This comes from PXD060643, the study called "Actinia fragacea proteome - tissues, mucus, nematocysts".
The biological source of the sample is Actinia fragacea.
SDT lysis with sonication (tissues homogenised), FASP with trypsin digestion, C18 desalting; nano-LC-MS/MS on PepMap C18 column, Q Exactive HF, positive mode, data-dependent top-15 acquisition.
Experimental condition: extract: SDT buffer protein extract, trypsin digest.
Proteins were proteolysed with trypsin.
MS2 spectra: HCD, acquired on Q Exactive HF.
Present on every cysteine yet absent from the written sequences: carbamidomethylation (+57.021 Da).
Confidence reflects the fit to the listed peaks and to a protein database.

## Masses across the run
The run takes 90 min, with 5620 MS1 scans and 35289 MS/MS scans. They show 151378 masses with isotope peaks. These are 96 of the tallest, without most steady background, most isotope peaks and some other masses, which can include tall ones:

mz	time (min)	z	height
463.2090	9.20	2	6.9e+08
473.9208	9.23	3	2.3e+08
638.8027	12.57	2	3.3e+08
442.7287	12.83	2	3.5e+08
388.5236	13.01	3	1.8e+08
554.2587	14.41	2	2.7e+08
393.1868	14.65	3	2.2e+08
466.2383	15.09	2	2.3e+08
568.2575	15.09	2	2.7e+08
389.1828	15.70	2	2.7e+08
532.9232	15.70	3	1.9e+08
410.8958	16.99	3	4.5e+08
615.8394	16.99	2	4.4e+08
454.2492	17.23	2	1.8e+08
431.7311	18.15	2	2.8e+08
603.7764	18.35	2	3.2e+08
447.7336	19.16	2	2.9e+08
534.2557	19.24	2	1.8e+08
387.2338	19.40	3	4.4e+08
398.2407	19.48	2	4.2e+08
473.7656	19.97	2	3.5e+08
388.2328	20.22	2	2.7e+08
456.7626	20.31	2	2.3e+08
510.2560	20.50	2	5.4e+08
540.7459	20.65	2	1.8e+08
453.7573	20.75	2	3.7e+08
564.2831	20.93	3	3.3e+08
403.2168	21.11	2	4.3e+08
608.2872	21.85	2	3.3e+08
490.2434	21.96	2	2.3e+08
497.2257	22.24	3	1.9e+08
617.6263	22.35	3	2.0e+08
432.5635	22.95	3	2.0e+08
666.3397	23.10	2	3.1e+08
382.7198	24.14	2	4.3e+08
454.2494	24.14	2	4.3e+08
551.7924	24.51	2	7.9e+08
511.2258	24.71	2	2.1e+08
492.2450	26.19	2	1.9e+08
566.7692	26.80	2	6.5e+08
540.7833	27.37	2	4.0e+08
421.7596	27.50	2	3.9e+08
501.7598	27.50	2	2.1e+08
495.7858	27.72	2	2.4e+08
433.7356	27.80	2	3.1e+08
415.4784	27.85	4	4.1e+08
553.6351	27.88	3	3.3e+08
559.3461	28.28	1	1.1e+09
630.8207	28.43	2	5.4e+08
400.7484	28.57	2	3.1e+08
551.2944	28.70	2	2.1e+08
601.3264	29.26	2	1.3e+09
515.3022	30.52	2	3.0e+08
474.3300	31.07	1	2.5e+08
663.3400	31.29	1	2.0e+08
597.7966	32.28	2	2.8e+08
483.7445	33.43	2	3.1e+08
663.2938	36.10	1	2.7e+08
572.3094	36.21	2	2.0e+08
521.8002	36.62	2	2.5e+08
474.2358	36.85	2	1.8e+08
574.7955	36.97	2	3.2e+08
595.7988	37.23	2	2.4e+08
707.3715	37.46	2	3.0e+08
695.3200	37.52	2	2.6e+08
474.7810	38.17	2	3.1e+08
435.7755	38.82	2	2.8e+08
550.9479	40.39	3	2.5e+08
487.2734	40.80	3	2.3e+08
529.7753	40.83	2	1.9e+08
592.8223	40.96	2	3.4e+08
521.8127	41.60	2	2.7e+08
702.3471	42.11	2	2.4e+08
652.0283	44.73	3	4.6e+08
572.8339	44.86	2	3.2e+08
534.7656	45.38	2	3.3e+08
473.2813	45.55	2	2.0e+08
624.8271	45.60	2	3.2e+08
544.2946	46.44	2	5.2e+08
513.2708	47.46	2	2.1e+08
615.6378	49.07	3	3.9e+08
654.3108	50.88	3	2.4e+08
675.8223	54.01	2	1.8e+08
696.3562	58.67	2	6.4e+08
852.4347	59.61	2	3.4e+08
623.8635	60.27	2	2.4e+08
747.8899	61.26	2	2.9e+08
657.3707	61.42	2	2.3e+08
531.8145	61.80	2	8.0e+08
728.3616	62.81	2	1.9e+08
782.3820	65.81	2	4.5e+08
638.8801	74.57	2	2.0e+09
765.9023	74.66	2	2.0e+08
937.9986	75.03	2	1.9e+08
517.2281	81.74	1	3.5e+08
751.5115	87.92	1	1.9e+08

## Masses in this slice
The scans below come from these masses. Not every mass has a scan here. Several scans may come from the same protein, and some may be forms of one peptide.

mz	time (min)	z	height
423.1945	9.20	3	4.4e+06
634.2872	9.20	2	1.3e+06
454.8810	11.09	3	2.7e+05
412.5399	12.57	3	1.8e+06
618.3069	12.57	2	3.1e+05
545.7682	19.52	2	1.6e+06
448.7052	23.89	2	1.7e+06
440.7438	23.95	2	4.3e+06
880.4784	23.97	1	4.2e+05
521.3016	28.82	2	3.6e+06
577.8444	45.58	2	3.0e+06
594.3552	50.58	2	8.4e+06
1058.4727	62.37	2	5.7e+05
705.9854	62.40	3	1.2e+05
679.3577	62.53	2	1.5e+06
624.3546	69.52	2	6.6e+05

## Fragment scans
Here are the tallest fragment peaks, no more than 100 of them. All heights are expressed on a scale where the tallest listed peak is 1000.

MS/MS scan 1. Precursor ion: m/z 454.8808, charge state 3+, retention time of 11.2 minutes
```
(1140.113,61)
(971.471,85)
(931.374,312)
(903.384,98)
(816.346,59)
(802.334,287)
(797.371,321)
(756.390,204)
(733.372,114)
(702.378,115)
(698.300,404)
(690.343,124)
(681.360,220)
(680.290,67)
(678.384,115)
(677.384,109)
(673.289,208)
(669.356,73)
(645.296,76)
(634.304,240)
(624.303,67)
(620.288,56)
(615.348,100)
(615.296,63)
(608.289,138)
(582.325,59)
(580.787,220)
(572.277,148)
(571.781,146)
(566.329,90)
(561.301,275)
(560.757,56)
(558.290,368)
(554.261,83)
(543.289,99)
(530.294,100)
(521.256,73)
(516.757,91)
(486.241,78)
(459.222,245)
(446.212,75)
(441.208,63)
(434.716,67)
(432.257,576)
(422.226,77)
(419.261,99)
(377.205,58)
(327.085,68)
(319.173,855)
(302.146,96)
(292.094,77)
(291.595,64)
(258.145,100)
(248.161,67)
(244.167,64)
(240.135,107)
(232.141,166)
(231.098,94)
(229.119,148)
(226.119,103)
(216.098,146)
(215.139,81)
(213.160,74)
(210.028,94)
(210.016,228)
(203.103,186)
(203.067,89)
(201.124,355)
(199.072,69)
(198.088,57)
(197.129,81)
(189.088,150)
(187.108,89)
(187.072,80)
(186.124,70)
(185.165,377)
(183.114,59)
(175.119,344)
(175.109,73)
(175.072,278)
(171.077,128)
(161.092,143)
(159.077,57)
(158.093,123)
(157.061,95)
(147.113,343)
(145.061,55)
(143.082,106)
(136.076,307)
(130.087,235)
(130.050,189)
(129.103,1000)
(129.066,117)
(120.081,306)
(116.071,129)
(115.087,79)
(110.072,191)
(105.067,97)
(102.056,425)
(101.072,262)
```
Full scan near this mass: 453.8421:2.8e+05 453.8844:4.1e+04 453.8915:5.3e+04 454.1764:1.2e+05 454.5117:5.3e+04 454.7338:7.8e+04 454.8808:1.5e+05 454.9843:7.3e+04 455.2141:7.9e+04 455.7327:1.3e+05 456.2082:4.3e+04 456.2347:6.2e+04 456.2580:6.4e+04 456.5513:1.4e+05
Top candidate: DSQRGEEEISGR, 0.99
From: Caldesmon-like isoform X1 (LOC116296751, A0A6P8I7L5, Actinia tenebrosa)
Explained peaks:
y3 319.173
y4 432.257
imm E 102.056
y1 175.119
b8 931.374
b7 802.334
a2 175.072
y5 561.301
imm Q 101.072
y10++ 580.787
b6 673.289
y2 232.141
y10-NH3++ 572.277
y10-H2O++ 571.781
y6 690.343
y1-NH3 158.093
ISG-H2O internal 240.135
ISG internal 258.145
y5-H2O 543.289
a8 903.384
y3-NH3 302.146
y9++ 516.757
b2 203.067
a6 645.296
y11++ 624.303
y11-H2O++ 615.296

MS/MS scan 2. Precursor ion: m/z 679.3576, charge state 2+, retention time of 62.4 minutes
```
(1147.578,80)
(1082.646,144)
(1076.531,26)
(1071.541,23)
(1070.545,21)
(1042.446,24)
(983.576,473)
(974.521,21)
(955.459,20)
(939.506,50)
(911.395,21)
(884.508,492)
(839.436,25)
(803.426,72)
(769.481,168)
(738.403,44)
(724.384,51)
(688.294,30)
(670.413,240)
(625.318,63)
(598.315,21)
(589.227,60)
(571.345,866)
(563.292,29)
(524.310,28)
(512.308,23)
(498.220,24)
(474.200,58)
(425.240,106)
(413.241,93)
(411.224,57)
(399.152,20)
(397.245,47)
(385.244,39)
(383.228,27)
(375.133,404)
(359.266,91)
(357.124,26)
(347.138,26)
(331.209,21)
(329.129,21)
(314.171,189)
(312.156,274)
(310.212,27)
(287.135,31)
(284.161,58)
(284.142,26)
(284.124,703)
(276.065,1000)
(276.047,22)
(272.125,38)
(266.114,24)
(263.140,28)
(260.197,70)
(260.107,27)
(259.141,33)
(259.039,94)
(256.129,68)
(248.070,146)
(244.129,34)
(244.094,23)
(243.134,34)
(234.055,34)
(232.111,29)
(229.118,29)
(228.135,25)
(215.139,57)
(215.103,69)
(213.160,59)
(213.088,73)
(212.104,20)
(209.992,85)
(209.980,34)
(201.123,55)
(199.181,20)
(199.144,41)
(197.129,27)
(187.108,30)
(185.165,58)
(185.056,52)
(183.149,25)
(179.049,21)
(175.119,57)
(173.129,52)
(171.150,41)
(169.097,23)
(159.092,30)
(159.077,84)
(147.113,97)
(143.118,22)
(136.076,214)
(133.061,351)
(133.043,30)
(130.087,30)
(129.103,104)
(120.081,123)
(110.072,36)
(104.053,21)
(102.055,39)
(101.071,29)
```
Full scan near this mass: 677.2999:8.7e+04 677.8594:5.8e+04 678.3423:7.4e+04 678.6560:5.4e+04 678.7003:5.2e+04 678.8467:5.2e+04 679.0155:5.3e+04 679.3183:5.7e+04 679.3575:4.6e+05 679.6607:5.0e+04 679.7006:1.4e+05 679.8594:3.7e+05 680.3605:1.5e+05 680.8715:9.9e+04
Top candidate: DCVVDVVPDVIK, 0.99
From: Dynactin subunit 2-B-like (LOC116301145, A0A6P8IH23, Actinia tenebrosa)
Explained peaks:
b2 276.065
y5 571.345
y8 884.508
y9 983.576
b3 375.133
VPD internal 312.156
y6 670.413
VVD internal 314.171
y7 769.481
a2 248.070
y10 1082.646
PDVI internal 425.240
y1-H2O 129.103
y1 147.113
VVDV internal 413.241
y3 359.266
PD internal 213.088
y2 260.197
VD internal 215.103
b5 589.227
VI internal 213.160
VI-CO internal 185.165
b4 474.200
DVVP internal 411.224
VV internal 199.144
VV-CO internal 171.150
y7++ 385.244
b6 688.294
y1-NH3 130.087
imm C(cam) 133.043
VD-CO internal 187.108
CV-CO internal 232.111
CV internal 260.107
VP internal 197.129
a3 347.138
b3-H2O 357.124

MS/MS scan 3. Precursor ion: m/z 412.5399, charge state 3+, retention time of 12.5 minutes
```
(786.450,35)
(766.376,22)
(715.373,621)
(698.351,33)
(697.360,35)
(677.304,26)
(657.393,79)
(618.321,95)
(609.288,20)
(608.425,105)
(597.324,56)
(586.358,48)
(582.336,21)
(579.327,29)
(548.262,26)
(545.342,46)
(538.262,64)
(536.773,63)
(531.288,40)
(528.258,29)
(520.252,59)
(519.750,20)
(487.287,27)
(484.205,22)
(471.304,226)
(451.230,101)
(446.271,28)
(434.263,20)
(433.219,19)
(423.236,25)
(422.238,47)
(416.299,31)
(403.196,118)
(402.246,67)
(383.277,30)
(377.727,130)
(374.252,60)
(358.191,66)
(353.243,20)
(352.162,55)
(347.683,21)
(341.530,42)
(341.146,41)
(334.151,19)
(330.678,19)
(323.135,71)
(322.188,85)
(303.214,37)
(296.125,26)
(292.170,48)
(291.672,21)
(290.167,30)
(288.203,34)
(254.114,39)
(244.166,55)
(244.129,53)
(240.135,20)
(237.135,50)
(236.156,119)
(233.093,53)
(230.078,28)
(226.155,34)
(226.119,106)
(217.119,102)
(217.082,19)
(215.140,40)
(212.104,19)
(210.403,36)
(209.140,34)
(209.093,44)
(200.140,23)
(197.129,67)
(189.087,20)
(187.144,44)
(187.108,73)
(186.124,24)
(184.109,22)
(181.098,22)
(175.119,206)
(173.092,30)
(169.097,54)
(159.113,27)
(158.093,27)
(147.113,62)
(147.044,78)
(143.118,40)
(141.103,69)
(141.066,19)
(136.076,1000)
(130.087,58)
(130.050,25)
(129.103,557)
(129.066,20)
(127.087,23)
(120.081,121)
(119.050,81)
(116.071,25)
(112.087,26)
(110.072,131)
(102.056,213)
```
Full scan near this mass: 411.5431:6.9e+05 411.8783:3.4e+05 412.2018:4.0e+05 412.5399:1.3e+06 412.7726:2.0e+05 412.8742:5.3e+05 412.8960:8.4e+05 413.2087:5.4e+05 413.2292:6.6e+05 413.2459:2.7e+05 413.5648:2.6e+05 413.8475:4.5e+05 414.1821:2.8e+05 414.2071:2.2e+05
Top candidate: YNDKPSENIR, 0.99
From: Caldesmon-like isoform X1 (LOC116296751, A0A6P8I7L5, Actinia tenebrosa)
Explained peaks:
imm Y 136.076
y6 715.373
imm E 102.056
y1 175.119
y5 618.321
y3 402.246
y6++ 358.191
y9++ 536.773
y7++ 422.238
y4 531.288
y6-H2O 697.360
y2 288.203
y6-NH3 698.351
y9-NH3++ 528.258
y1-NH3 158.093
imm R-NH3 112.087

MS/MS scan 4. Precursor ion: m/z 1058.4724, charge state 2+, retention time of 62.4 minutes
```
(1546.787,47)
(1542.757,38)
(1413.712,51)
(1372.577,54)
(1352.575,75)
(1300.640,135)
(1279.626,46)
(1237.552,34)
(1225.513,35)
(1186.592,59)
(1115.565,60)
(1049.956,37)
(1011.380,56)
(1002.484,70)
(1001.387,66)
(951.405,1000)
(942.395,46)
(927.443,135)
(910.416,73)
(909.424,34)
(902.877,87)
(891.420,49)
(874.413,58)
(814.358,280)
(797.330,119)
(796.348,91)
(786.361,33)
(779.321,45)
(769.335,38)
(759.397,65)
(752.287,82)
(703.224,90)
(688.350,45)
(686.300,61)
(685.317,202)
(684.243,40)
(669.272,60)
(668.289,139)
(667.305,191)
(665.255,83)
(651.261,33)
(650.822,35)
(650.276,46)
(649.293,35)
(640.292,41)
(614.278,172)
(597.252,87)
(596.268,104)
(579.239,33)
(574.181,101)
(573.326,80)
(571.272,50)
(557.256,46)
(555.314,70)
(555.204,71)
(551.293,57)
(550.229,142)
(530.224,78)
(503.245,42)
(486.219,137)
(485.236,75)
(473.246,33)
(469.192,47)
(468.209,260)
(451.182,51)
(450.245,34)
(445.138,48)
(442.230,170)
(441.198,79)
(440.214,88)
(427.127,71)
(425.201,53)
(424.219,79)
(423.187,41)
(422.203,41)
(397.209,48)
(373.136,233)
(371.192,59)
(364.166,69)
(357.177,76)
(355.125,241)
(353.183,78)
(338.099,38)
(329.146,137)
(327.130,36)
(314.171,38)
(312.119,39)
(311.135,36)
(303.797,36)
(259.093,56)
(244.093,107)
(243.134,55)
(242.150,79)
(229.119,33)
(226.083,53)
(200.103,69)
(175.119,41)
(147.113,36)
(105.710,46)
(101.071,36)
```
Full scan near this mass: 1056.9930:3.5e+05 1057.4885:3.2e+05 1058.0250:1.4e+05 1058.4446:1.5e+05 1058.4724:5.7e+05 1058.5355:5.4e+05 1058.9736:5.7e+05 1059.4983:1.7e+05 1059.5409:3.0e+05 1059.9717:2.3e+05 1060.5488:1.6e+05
Top candidate: LTPPGYDFTLCVSN[Deamidated]GEGCK, 0.99
From: Aldose 1-epimerase (LOC116296960, A0A6P8I8F7, Actinia tenebrosa)
Explained peaks:
y17++ 951.405
y5 550.229
GEG internal 244.093
y16++ 902.877
y6 665.255
y7 752.287
TPPG internal 353.183
PPGYD internal 530.224
y3 364.166
y9 1011.380
y12 1372.577
GEG-H2O internal 226.083
b8 891.420
y17-H2O++ 942.395
parent-NH3++ 1049.956
y1 147.113
y11 1225.513

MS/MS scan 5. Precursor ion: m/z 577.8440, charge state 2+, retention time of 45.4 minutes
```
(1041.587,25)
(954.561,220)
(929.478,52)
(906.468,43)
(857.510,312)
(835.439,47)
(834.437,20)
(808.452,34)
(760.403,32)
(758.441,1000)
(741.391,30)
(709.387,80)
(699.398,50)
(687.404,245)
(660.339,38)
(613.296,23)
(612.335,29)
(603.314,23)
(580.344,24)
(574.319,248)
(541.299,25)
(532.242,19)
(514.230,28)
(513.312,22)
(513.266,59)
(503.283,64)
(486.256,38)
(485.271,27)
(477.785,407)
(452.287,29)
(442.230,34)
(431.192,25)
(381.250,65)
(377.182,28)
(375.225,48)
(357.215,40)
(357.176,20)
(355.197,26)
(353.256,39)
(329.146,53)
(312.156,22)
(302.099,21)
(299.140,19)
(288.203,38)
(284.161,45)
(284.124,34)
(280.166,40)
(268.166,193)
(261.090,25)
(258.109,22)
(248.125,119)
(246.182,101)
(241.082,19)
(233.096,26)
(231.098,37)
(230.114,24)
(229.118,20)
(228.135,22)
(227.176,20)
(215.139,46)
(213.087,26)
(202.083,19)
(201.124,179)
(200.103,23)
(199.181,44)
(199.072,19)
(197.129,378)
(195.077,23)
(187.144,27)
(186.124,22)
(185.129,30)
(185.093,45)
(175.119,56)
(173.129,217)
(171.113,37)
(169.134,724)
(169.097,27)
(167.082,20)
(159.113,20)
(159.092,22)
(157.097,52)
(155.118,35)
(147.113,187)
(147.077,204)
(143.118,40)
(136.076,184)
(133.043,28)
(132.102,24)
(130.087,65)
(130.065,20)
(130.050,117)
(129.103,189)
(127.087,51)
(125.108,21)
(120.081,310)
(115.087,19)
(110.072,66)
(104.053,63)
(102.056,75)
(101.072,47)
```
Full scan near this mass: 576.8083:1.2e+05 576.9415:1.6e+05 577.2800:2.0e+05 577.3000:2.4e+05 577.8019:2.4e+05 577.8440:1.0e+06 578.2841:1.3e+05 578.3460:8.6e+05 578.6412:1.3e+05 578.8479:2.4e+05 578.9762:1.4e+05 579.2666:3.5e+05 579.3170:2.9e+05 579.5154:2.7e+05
Top candidate: LSPVALAQEVK, 0.99
From: Dynactin subunit 2-B-like (LOC116301145, A0A6P8IH23, Actinia tenebrosa)
Explained peaks:
y7 758.441
PV-CO internal 169.134
y9++ 477.785
PV internal 197.129
y8 857.510
y5 574.319
y6 687.404
y9 954.561
a2 173.129
PVA internal 268.166
y1-H2O 129.103
y1 147.113
b2 201.124
y2 246.182
imm E 102.056
y1-NH3 130.087
PVAL internal 381.250
y4 503.283
AQE internal 329.146
SP-CO internal 157.097
y3 375.225
imm Q 101.072
SPV internal 284.161
SP internal 185.093
b3-H2O 280.166
VA-CO internal 143.118
y3-H2O 357.215
y4-NH3 486.256
VA internal 171.113
LAQE internal 442.230
AL internal 185.129
PVALA internal 452.287
y4-H2O 485.271
SPVA internal 355.197
y10 1041.587
QE-CO internal 230.114
PVALAQ internal 580.344
AQ internal 200.103
QE internal 258.109
QEV internal 357.176
SP-H2O internal 167.082
EV internal 229.118

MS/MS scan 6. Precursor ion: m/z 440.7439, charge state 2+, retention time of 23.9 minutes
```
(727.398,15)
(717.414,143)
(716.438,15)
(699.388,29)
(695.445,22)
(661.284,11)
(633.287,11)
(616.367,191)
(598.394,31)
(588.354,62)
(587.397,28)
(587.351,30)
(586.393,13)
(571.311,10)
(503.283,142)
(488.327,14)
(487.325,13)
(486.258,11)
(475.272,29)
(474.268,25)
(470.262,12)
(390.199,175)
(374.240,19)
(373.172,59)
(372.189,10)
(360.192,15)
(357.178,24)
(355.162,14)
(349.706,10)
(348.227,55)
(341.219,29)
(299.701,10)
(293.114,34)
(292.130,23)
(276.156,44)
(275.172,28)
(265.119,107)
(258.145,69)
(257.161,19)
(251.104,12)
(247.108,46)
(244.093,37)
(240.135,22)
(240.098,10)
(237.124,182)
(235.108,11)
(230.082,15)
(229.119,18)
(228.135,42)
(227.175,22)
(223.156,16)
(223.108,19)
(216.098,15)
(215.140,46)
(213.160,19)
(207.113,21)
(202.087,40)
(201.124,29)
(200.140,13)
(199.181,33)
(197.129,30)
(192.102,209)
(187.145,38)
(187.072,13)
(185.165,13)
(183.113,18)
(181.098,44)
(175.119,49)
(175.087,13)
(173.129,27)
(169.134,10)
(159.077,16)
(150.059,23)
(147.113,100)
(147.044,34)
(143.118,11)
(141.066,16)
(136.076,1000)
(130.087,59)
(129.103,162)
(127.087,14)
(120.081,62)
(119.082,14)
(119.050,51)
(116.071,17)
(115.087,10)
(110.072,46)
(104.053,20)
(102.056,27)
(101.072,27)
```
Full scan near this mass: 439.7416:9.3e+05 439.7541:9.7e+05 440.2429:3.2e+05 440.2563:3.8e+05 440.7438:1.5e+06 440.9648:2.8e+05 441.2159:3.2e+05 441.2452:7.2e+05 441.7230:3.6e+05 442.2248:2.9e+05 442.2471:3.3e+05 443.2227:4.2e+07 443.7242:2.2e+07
Top candidate: YTLINEK, 0.99
From: Aldose 1-epimerase (LOC116296960, A0A6P8I8F7, Actinia tenebrosa)
Explained peaks:
imm Y 136.076
y5 616.367
a2 237.124
y3 390.199
y1-H2O 129.103
y6 717.414
y4 503.283
b2 265.119
y1 147.113
y2-H2O 258.145
y3-NH3 373.172
y1-NH3 130.087
TL internal 215.140
b2-H2O 247.108
y2 276.156
IN internal 228.135
TL-CO internal 187.145
NE internal 244.093
LI-CO internal 199.181
TL-H2O internal 197.129
LIN internal 341.219
imm E 102.056
INE internal 357.178
LI internal 227.175
NE-CO internal 216.098
b3-H2O 360.192
IN-CO internal 200.140
LINE internal 470.262
y4-NH3 486.258
y3-H2O 372.189

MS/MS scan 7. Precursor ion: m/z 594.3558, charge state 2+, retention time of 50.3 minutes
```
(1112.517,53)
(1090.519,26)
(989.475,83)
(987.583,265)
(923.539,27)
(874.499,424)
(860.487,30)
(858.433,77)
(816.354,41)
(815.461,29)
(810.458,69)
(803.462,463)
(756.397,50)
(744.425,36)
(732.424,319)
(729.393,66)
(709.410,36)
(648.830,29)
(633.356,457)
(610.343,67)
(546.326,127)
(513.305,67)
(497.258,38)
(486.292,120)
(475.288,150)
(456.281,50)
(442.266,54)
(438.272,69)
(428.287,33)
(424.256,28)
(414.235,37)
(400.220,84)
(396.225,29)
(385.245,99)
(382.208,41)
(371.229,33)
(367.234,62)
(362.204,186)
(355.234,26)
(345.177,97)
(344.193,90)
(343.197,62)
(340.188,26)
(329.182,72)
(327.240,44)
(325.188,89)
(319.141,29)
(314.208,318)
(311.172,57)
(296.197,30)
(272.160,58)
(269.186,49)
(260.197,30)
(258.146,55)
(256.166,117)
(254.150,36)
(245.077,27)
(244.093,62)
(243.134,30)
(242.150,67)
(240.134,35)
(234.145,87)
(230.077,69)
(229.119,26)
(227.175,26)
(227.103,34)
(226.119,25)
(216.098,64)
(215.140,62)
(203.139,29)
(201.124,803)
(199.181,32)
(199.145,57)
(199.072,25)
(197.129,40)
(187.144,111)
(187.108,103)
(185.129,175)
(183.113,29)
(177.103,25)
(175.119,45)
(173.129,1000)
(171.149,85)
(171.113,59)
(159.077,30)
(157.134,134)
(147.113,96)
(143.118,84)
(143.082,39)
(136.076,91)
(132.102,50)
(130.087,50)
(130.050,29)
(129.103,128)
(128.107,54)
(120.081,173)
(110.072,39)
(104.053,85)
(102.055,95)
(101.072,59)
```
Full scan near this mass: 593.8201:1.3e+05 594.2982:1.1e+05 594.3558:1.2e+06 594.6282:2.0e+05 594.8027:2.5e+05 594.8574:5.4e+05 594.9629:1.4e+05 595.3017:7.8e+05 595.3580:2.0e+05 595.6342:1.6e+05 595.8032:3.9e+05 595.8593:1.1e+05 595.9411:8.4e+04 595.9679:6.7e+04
Top candidate: SILAAVSAIQSK, 0.99
From: Dynactin subunit 2-B-like (LOC116301145, A0A6P8IH23, Actinia tenebrosa)
Explained peaks:
a2 173.129
b2 201.124
y8 803.462
y6 633.356
y9 874.499
y7 732.424
b3 314.208
y10 987.583
y3 362.204
LA internal 185.129
y4 475.288
LA-CO internal 157.134
y1-H2O 129.103
y5 546.326
LAA internal 256.166
VS internal 187.108
b4 385.245
y3-NH3 345.177
y1 147.113
y3-H2O 344.193
y2 234.145
AV-CO internal 143.118
SAIQ internal 400.220
IQS internal 329.182
b5-H2O 438.272
IQ internal 242.150
QS internal 216.098
b4-H2O 367.234
AV internal 171.113
imm Q 101.072
SAI internal 272.160
IQS-H2O internal 311.172
AVS internal 258.146
y1-NH3 130.087
b5 456.281
AA internal 143.082
SAI-H2O internal 254.150
AVS-H2O internal 240.134
VSAI internal 371.229
a5 428.287
IL-CO internal 199.181
b3-H2O 296.197
SA internal 159.077
b2-H2O 183.113
IL internal 227.175
LAAV internal 355.234
Likely co-fragmented peptide: VTMEGWPEIK (2+), giving y2 260.197, y4 486.292, y6 729.393, y7 858.433, y8 989.475, y9 1090.519

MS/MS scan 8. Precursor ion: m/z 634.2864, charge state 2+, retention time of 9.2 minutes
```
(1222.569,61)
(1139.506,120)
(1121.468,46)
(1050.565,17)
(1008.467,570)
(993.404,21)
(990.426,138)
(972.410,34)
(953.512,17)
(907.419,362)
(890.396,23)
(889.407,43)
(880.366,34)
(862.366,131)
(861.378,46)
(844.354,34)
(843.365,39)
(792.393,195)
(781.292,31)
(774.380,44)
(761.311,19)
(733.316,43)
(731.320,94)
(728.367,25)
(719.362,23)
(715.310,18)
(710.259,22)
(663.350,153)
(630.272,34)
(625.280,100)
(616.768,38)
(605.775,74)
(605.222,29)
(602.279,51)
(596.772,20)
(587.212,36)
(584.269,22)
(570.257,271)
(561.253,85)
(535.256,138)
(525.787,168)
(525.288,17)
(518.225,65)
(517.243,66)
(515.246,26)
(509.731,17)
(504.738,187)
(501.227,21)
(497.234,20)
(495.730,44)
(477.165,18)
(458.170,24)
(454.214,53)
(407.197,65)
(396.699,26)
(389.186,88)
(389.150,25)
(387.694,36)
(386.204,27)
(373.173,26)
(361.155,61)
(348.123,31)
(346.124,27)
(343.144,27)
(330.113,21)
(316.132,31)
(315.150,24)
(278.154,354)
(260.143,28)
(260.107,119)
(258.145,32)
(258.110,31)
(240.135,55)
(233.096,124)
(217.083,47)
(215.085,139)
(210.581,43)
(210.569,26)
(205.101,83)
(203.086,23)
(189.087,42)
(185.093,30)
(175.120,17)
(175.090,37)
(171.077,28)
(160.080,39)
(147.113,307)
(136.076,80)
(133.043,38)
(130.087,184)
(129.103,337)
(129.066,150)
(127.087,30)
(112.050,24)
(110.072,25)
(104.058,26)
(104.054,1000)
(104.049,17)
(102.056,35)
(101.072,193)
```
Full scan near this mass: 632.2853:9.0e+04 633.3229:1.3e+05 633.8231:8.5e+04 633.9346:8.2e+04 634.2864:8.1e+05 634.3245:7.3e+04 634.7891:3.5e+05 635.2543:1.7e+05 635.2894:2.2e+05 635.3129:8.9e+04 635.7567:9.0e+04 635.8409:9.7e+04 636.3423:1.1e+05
Top candidate: GAMTDEKQEMK, 0.99
From: Dynactin subunit 2-B-like (LOC116301145, A0A6P8IH23, Actinia tenebrosa)
Explained peaks:
imm M 104.054
y8 1008.467
y7 907.419
y2 278.154
y1-H2O 129.103
y1 147.113
y9++ 570.257
y6 792.393
a2 101.072
y8++ 504.738
y1-NH3 130.087
y5 663.350
b2 129.066
MT-H2O internal 215.085
b9 990.426
y4 535.256
MT internal 233.096
y9 1139.506
b3 260.107
parent-H2O++ 625.280
y3-H2O 389.186
y9-H2O++ 561.253
MT-CO internal 205.101
y10++ 605.775
y4-H2O 517.243
y4-NH3 518.225
y3 407.197
b4 361.155
EK-H2O internal 240.135
y7++ 454.214
TD internal 217.083
b8 861.378
b10 1121.468
y8-H2O++ 495.730
y6-H2O 774.380
y7-H2O 889.407
b7 733.316
TD-CO internal 189.087
b8-H2O 843.365
AM-CO internal 175.090
b6-H2O 587.212
y6-H2O++ 387.694
imm E 102.056
b8-NH3 844.354
b9-H2O 972.410
EK internal 258.145
QE internal 258.110
MTD internal 348.123
b6 605.222
y2-H2O 260.143
b4-H2O 343.144
TDE internal 346.124
EKQ internal 386.204
y6++ 396.699
EKQE internal 515.246
DEK internal 373.173
QEM internal 389.150
b5-H2O 458.170
y7-NH3 890.396
AM internal 203.086
DEKQ internal 501.227
MTD-H2O internal 330.113
y10-H2O++ 596.772
b7-H2O 715.310
MTDE internal 477.165

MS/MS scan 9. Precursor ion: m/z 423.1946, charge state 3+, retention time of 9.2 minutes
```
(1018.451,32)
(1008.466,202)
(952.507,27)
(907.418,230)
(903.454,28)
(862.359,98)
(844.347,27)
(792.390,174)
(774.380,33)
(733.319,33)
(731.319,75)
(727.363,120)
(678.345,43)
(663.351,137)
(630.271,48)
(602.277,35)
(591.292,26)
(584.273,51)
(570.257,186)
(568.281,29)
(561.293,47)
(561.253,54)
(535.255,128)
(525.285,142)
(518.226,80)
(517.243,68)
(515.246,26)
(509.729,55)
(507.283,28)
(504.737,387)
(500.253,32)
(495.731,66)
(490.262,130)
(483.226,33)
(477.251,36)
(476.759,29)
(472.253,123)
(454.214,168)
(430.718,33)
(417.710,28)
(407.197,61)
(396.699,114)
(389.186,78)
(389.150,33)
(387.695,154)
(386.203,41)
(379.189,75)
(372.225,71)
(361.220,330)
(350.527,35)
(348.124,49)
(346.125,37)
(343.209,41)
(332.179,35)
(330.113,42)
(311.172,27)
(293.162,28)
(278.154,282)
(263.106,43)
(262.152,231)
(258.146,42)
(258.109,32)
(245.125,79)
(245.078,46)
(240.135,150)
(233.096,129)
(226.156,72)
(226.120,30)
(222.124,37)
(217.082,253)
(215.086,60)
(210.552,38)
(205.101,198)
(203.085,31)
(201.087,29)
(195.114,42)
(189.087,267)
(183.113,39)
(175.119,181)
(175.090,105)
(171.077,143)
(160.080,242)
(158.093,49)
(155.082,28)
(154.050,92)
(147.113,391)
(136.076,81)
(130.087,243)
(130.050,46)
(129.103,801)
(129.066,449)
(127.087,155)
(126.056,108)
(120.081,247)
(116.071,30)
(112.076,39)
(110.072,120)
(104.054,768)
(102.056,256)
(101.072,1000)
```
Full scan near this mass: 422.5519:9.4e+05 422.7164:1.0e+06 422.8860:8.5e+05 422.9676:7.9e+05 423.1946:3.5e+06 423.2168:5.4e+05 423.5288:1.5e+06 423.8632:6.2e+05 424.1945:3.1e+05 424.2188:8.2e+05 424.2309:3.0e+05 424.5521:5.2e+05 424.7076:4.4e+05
Same neutral mass as scan 8, in a different charge state and at about the same time. The peaks in common include that scan's y5, y6, y6++, y7, y7++, y8, y8++ and y9++.
Top candidate: GAMTDEKQEMK, 0.99
From: Dynactin subunit 2-B-like (LOC116301145, A0A6P8IH23, Actinia tenebrosa)
Explained peaks:
a2 101.072
y1-H2O 129.103
imm M 104.054
b2 129.066
y1 147.113
y8++ 504.737
y2 278.154
TD-CO internal 189.087
imm E 102.056
TD internal 217.082
y1-NH3 130.087
y7 907.418
y8 1008.466
MT-CO internal 205.101
y9++ 570.257
y6 792.390
y7++ 454.214
y6-H2O++ 387.695
EK-H2O internal 240.135
y5 663.351
MT internal 233.096
y4 535.255
y6++ 396.699
AM-CO internal 175.090
y4-NH3 518.226
y3-H2O 389.186
y4-H2O 517.243
y8-H2O++ 495.731
y3 407.197
MT-H2O internal 215.086
y9-H2O++ 561.253
MTD internal 348.124
DE internal 245.078
MTD-H2O internal 330.113
EK internal 258.146
EKQ internal 386.203
TDE internal 346.125
y5++ 332.179
b7 733.319
QEM internal 389.150
y6-H2O 774.380
QE internal 258.109
AM internal 203.085
b8-NH3 844.347
EKQE internal 515.246

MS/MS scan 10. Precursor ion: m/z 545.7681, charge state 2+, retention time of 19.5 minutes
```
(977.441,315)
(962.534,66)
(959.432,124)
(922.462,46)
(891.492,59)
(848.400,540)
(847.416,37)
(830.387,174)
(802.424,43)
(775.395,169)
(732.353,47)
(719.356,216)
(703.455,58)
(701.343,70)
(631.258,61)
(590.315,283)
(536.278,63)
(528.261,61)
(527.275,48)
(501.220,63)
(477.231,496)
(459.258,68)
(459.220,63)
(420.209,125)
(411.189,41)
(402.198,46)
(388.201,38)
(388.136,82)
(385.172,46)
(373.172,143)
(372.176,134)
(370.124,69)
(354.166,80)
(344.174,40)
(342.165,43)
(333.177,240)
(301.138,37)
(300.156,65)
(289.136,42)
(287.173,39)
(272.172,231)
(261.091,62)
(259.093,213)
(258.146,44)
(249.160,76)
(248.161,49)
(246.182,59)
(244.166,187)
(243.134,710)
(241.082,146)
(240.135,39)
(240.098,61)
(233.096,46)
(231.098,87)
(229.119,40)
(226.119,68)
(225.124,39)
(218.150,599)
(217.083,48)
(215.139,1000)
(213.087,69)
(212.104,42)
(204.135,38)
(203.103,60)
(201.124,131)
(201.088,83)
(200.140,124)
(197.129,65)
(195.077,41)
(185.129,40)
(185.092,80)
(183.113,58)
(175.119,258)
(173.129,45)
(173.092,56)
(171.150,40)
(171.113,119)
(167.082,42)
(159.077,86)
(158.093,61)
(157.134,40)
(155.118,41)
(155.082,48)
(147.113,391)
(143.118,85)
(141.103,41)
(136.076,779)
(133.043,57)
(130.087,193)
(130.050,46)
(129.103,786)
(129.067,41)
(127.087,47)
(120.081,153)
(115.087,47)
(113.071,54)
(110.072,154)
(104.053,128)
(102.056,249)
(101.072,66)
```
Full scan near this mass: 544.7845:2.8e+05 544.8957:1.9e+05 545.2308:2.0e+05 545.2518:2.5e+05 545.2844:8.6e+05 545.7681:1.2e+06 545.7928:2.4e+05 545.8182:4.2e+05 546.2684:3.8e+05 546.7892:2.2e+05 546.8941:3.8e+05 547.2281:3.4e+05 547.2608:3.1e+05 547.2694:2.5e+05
Top candidate: ELEEKEEGK, 0.70 or LEEEKEEGK, 0.05
From: Huntingtin-interacting protein 1-like (LOC116305097, A0A6P8IU64, Actinia tenebrosa), if the peptide is right
Explained peaks, assuming the first:
a2 215.139
y1-H2O 129.103
b2 243.134
y7 848.400
y1 147.113
y5 590.315
a1 102.056
y3 333.177
y6 719.356
y1-NH3 130.087
y7-H2O 830.387
b3 372.176
b3-H2O 354.166
y6-H2O 701.343
b4 501.220
b2-H2O 225.124
y2 204.135

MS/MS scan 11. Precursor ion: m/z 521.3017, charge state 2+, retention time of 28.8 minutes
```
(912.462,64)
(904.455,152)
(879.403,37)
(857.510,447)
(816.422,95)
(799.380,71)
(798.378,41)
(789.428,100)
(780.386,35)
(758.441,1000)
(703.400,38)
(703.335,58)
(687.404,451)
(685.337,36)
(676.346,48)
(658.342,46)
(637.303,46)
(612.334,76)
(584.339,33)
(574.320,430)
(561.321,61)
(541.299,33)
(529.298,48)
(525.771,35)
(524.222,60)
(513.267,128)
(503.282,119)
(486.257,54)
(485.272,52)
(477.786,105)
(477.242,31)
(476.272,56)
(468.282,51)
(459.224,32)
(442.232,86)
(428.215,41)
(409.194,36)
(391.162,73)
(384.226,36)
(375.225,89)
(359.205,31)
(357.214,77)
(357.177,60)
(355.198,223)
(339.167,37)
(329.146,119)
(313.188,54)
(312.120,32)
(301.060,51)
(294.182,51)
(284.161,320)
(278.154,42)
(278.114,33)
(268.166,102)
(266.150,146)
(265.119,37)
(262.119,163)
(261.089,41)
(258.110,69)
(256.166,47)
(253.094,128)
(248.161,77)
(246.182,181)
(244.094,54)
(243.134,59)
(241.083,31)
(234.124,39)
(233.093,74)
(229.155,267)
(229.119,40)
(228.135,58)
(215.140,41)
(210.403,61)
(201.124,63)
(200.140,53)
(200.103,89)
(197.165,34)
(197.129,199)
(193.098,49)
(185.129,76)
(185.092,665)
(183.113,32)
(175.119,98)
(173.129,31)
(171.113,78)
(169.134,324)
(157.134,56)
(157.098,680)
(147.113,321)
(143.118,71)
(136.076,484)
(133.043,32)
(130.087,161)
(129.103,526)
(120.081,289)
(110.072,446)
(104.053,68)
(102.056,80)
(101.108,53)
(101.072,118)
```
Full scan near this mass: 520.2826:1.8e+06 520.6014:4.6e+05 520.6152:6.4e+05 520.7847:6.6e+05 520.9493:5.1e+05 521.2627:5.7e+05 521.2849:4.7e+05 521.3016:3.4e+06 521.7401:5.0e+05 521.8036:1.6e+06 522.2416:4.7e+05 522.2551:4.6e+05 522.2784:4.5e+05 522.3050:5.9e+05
Relative to scan 5, the neutral mass is about 113.08 Da lighter. Recurring here: that scan's y2, y3, y4, y5, y6, y7, y8 and y9++.
Top candidate: SPVALAQEVK, 0.99
From: Dynactin subunit 2-B-like (LOC116301145, A0A6P8IH23, Actinia tenebrosa)
Explained peaks:
y7 758.441
a2 157.098
b2 185.092
y1-H2O 129.103
y6 687.404
y8 857.510
y5 574.320
PV-CO internal 169.134
y1 147.113
b3 284.161
y2-NH3 229.155
b4 355.198
PV internal 197.129
y2 246.182
y1-NH3 130.087
b3-H2O 266.150
AQE internal 329.146
y4 503.282
imm Q 101.072
y9++ 477.786
PVA internal 268.166
y3 375.225
AQ internal 200.103
LAQE internal 442.232
imm E 102.056
VA internal 171.113
y3-H2O 357.214
AL internal 185.129
VA-CO internal 143.118
QE internal 258.110
EV-CO internal 201.124
QEV internal 357.177
AL-CO internal 157.134
LAQ internal 313.188
y4-NH3 486.257
imm K 101.108
y4-H2O 485.272
b5 468.282
a3 256.166
AQEV internal 428.215
EV internal 229.119
QEV-H2O internal 339.167
ALAQ internal 384.226

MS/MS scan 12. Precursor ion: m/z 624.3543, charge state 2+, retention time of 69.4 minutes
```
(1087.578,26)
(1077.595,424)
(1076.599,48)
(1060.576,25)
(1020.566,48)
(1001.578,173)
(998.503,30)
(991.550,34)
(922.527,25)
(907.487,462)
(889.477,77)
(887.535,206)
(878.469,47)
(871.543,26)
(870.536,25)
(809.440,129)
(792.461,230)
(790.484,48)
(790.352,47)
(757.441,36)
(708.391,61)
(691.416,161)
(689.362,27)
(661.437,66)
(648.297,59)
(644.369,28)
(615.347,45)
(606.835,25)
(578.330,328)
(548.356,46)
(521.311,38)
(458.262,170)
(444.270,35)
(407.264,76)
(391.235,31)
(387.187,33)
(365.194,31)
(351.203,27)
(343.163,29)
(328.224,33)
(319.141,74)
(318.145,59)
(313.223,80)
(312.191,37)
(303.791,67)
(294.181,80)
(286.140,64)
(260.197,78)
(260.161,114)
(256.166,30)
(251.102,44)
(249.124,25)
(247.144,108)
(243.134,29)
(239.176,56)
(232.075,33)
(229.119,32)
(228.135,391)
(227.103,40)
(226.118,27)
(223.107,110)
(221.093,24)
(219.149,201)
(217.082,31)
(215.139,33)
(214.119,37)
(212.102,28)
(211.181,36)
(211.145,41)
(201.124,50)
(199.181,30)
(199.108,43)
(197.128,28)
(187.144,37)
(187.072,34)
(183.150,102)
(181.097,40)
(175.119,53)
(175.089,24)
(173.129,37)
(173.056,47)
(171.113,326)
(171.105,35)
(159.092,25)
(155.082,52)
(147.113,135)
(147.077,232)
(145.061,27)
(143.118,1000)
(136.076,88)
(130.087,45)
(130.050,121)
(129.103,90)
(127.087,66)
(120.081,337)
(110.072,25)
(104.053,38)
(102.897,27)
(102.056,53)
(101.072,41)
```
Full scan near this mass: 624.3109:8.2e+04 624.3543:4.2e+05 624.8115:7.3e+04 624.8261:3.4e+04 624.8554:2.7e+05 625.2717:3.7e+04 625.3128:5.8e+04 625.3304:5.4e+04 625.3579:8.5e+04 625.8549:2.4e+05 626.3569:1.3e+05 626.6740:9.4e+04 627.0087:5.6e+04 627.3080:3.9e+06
Top candidate: GIGLDTIGNFIK, 0.99
From: Uncharacterized protein LOC116298457 isoform X1 (LOC116298457, A0A6P8ICP8, Actinia tenebrosa)
Explained peaks:
a2 143.118
y8 907.487
y10 1077.595
b3 228.135
imm F 120.081
y5 578.330
b2 171.113
y7 792.461
y6 691.416
y1 147.113
y1-H2O 129.103
y2 260.197
y8-H2O 889.477
y3 407.264
GNF internal 319.141
GLD internal 286.140
LD-CO internal 201.124
y9 1020.566
y1-NH3 130.087
parent-H2O++ 615.347
y4 521.311
TI-CO internal 187.144
GLDT internal 387.187
TI internal 215.139
LD internal 229.119
DT internal 217.082
TI-H2O internal 197.128
y10-NH3 1060.576

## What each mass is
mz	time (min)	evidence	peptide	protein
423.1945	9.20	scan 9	GAMTDEKQEMK	Dynactin subunit 2-B-like (A0A6P8IH23)
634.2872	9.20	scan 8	GAMTDEKQEMK	Dynactin subunit 2-B-like (A0A6P8IH23)
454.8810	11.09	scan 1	DSQRGEEEISGR	Caldesmon-like isoform X1 (A0A6P8I7L5)
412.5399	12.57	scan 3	YNDKPSENIR	Caldesmon-like isoform X1 (A0A6P8I7L5)
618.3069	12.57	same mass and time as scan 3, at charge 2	YNDKPSENIR	Caldesmon-like isoform X1 (A0A6P8I7L5)
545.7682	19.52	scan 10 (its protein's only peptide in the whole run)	ELEEKEEGK (uncertain)	Huntingtin-interacting protein 1-like (A0A6P8IU64), if the peptide is right (rests on one peptide)
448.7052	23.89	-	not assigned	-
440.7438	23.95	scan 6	YTLINEK	Aldose 1-epimerase (A0A6P8I8F7)
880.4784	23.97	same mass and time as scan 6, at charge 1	YTLINEK	Aldose 1-epimerase (A0A6P8I8F7)
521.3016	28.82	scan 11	SPVALAQEVK	Dynactin subunit 2-B-like (A0A6P8IH23)
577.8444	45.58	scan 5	LSPVALAQEVK	Dynactin subunit 2-B-like (A0A6P8IH23)
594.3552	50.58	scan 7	SILAAVSAIQSK	Dynactin subunit 2-B-like (A0A6P8IH23)
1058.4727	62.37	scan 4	LTPPGYDFTLCVSN[Deamidated]GEGCK	Aldose 1-epimerase (A0A6P8I8F7)
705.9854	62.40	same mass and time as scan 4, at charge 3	LTPPGYDFTLCVSN[Deamidated]GEGCK	Aldose 1-epimerase (A0A6P8I8F7)
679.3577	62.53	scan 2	DCVVDVVPDVIK	Dynactin subunit 2-B-like (A0A6P8IH23)
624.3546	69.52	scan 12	GIGLDTIGNFIK	Uncharacterized protein LOC116298457 isoform X1 (A0A6P8ICP8)

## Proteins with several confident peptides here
- Scans 1 and 3: 2 peptides of Caldesmon-like isoform X1 (LOC116296751, A0A6P8I7L5, Actinia tenebrosa). These scans cover residues 791-802 and 838-847 of its 956 residues.
- Scans 2, 5, 7, 8, 9 and 11: 5 peptides of Dynactin subunit 2-B-like (LOC116301145, A0A6P8IH23, Actinia tenebrosa). These scans cover residues 123-144, 255-266 and 319-330 of its 405 residues.
- Scans 4 and 6: 2 peptides of Aldose 1-epimerase (LOC116296960, A0A6P8I8F7, Actinia tenebrosa). These scans cover residues 21-27 and 241-259 of its 344 residues.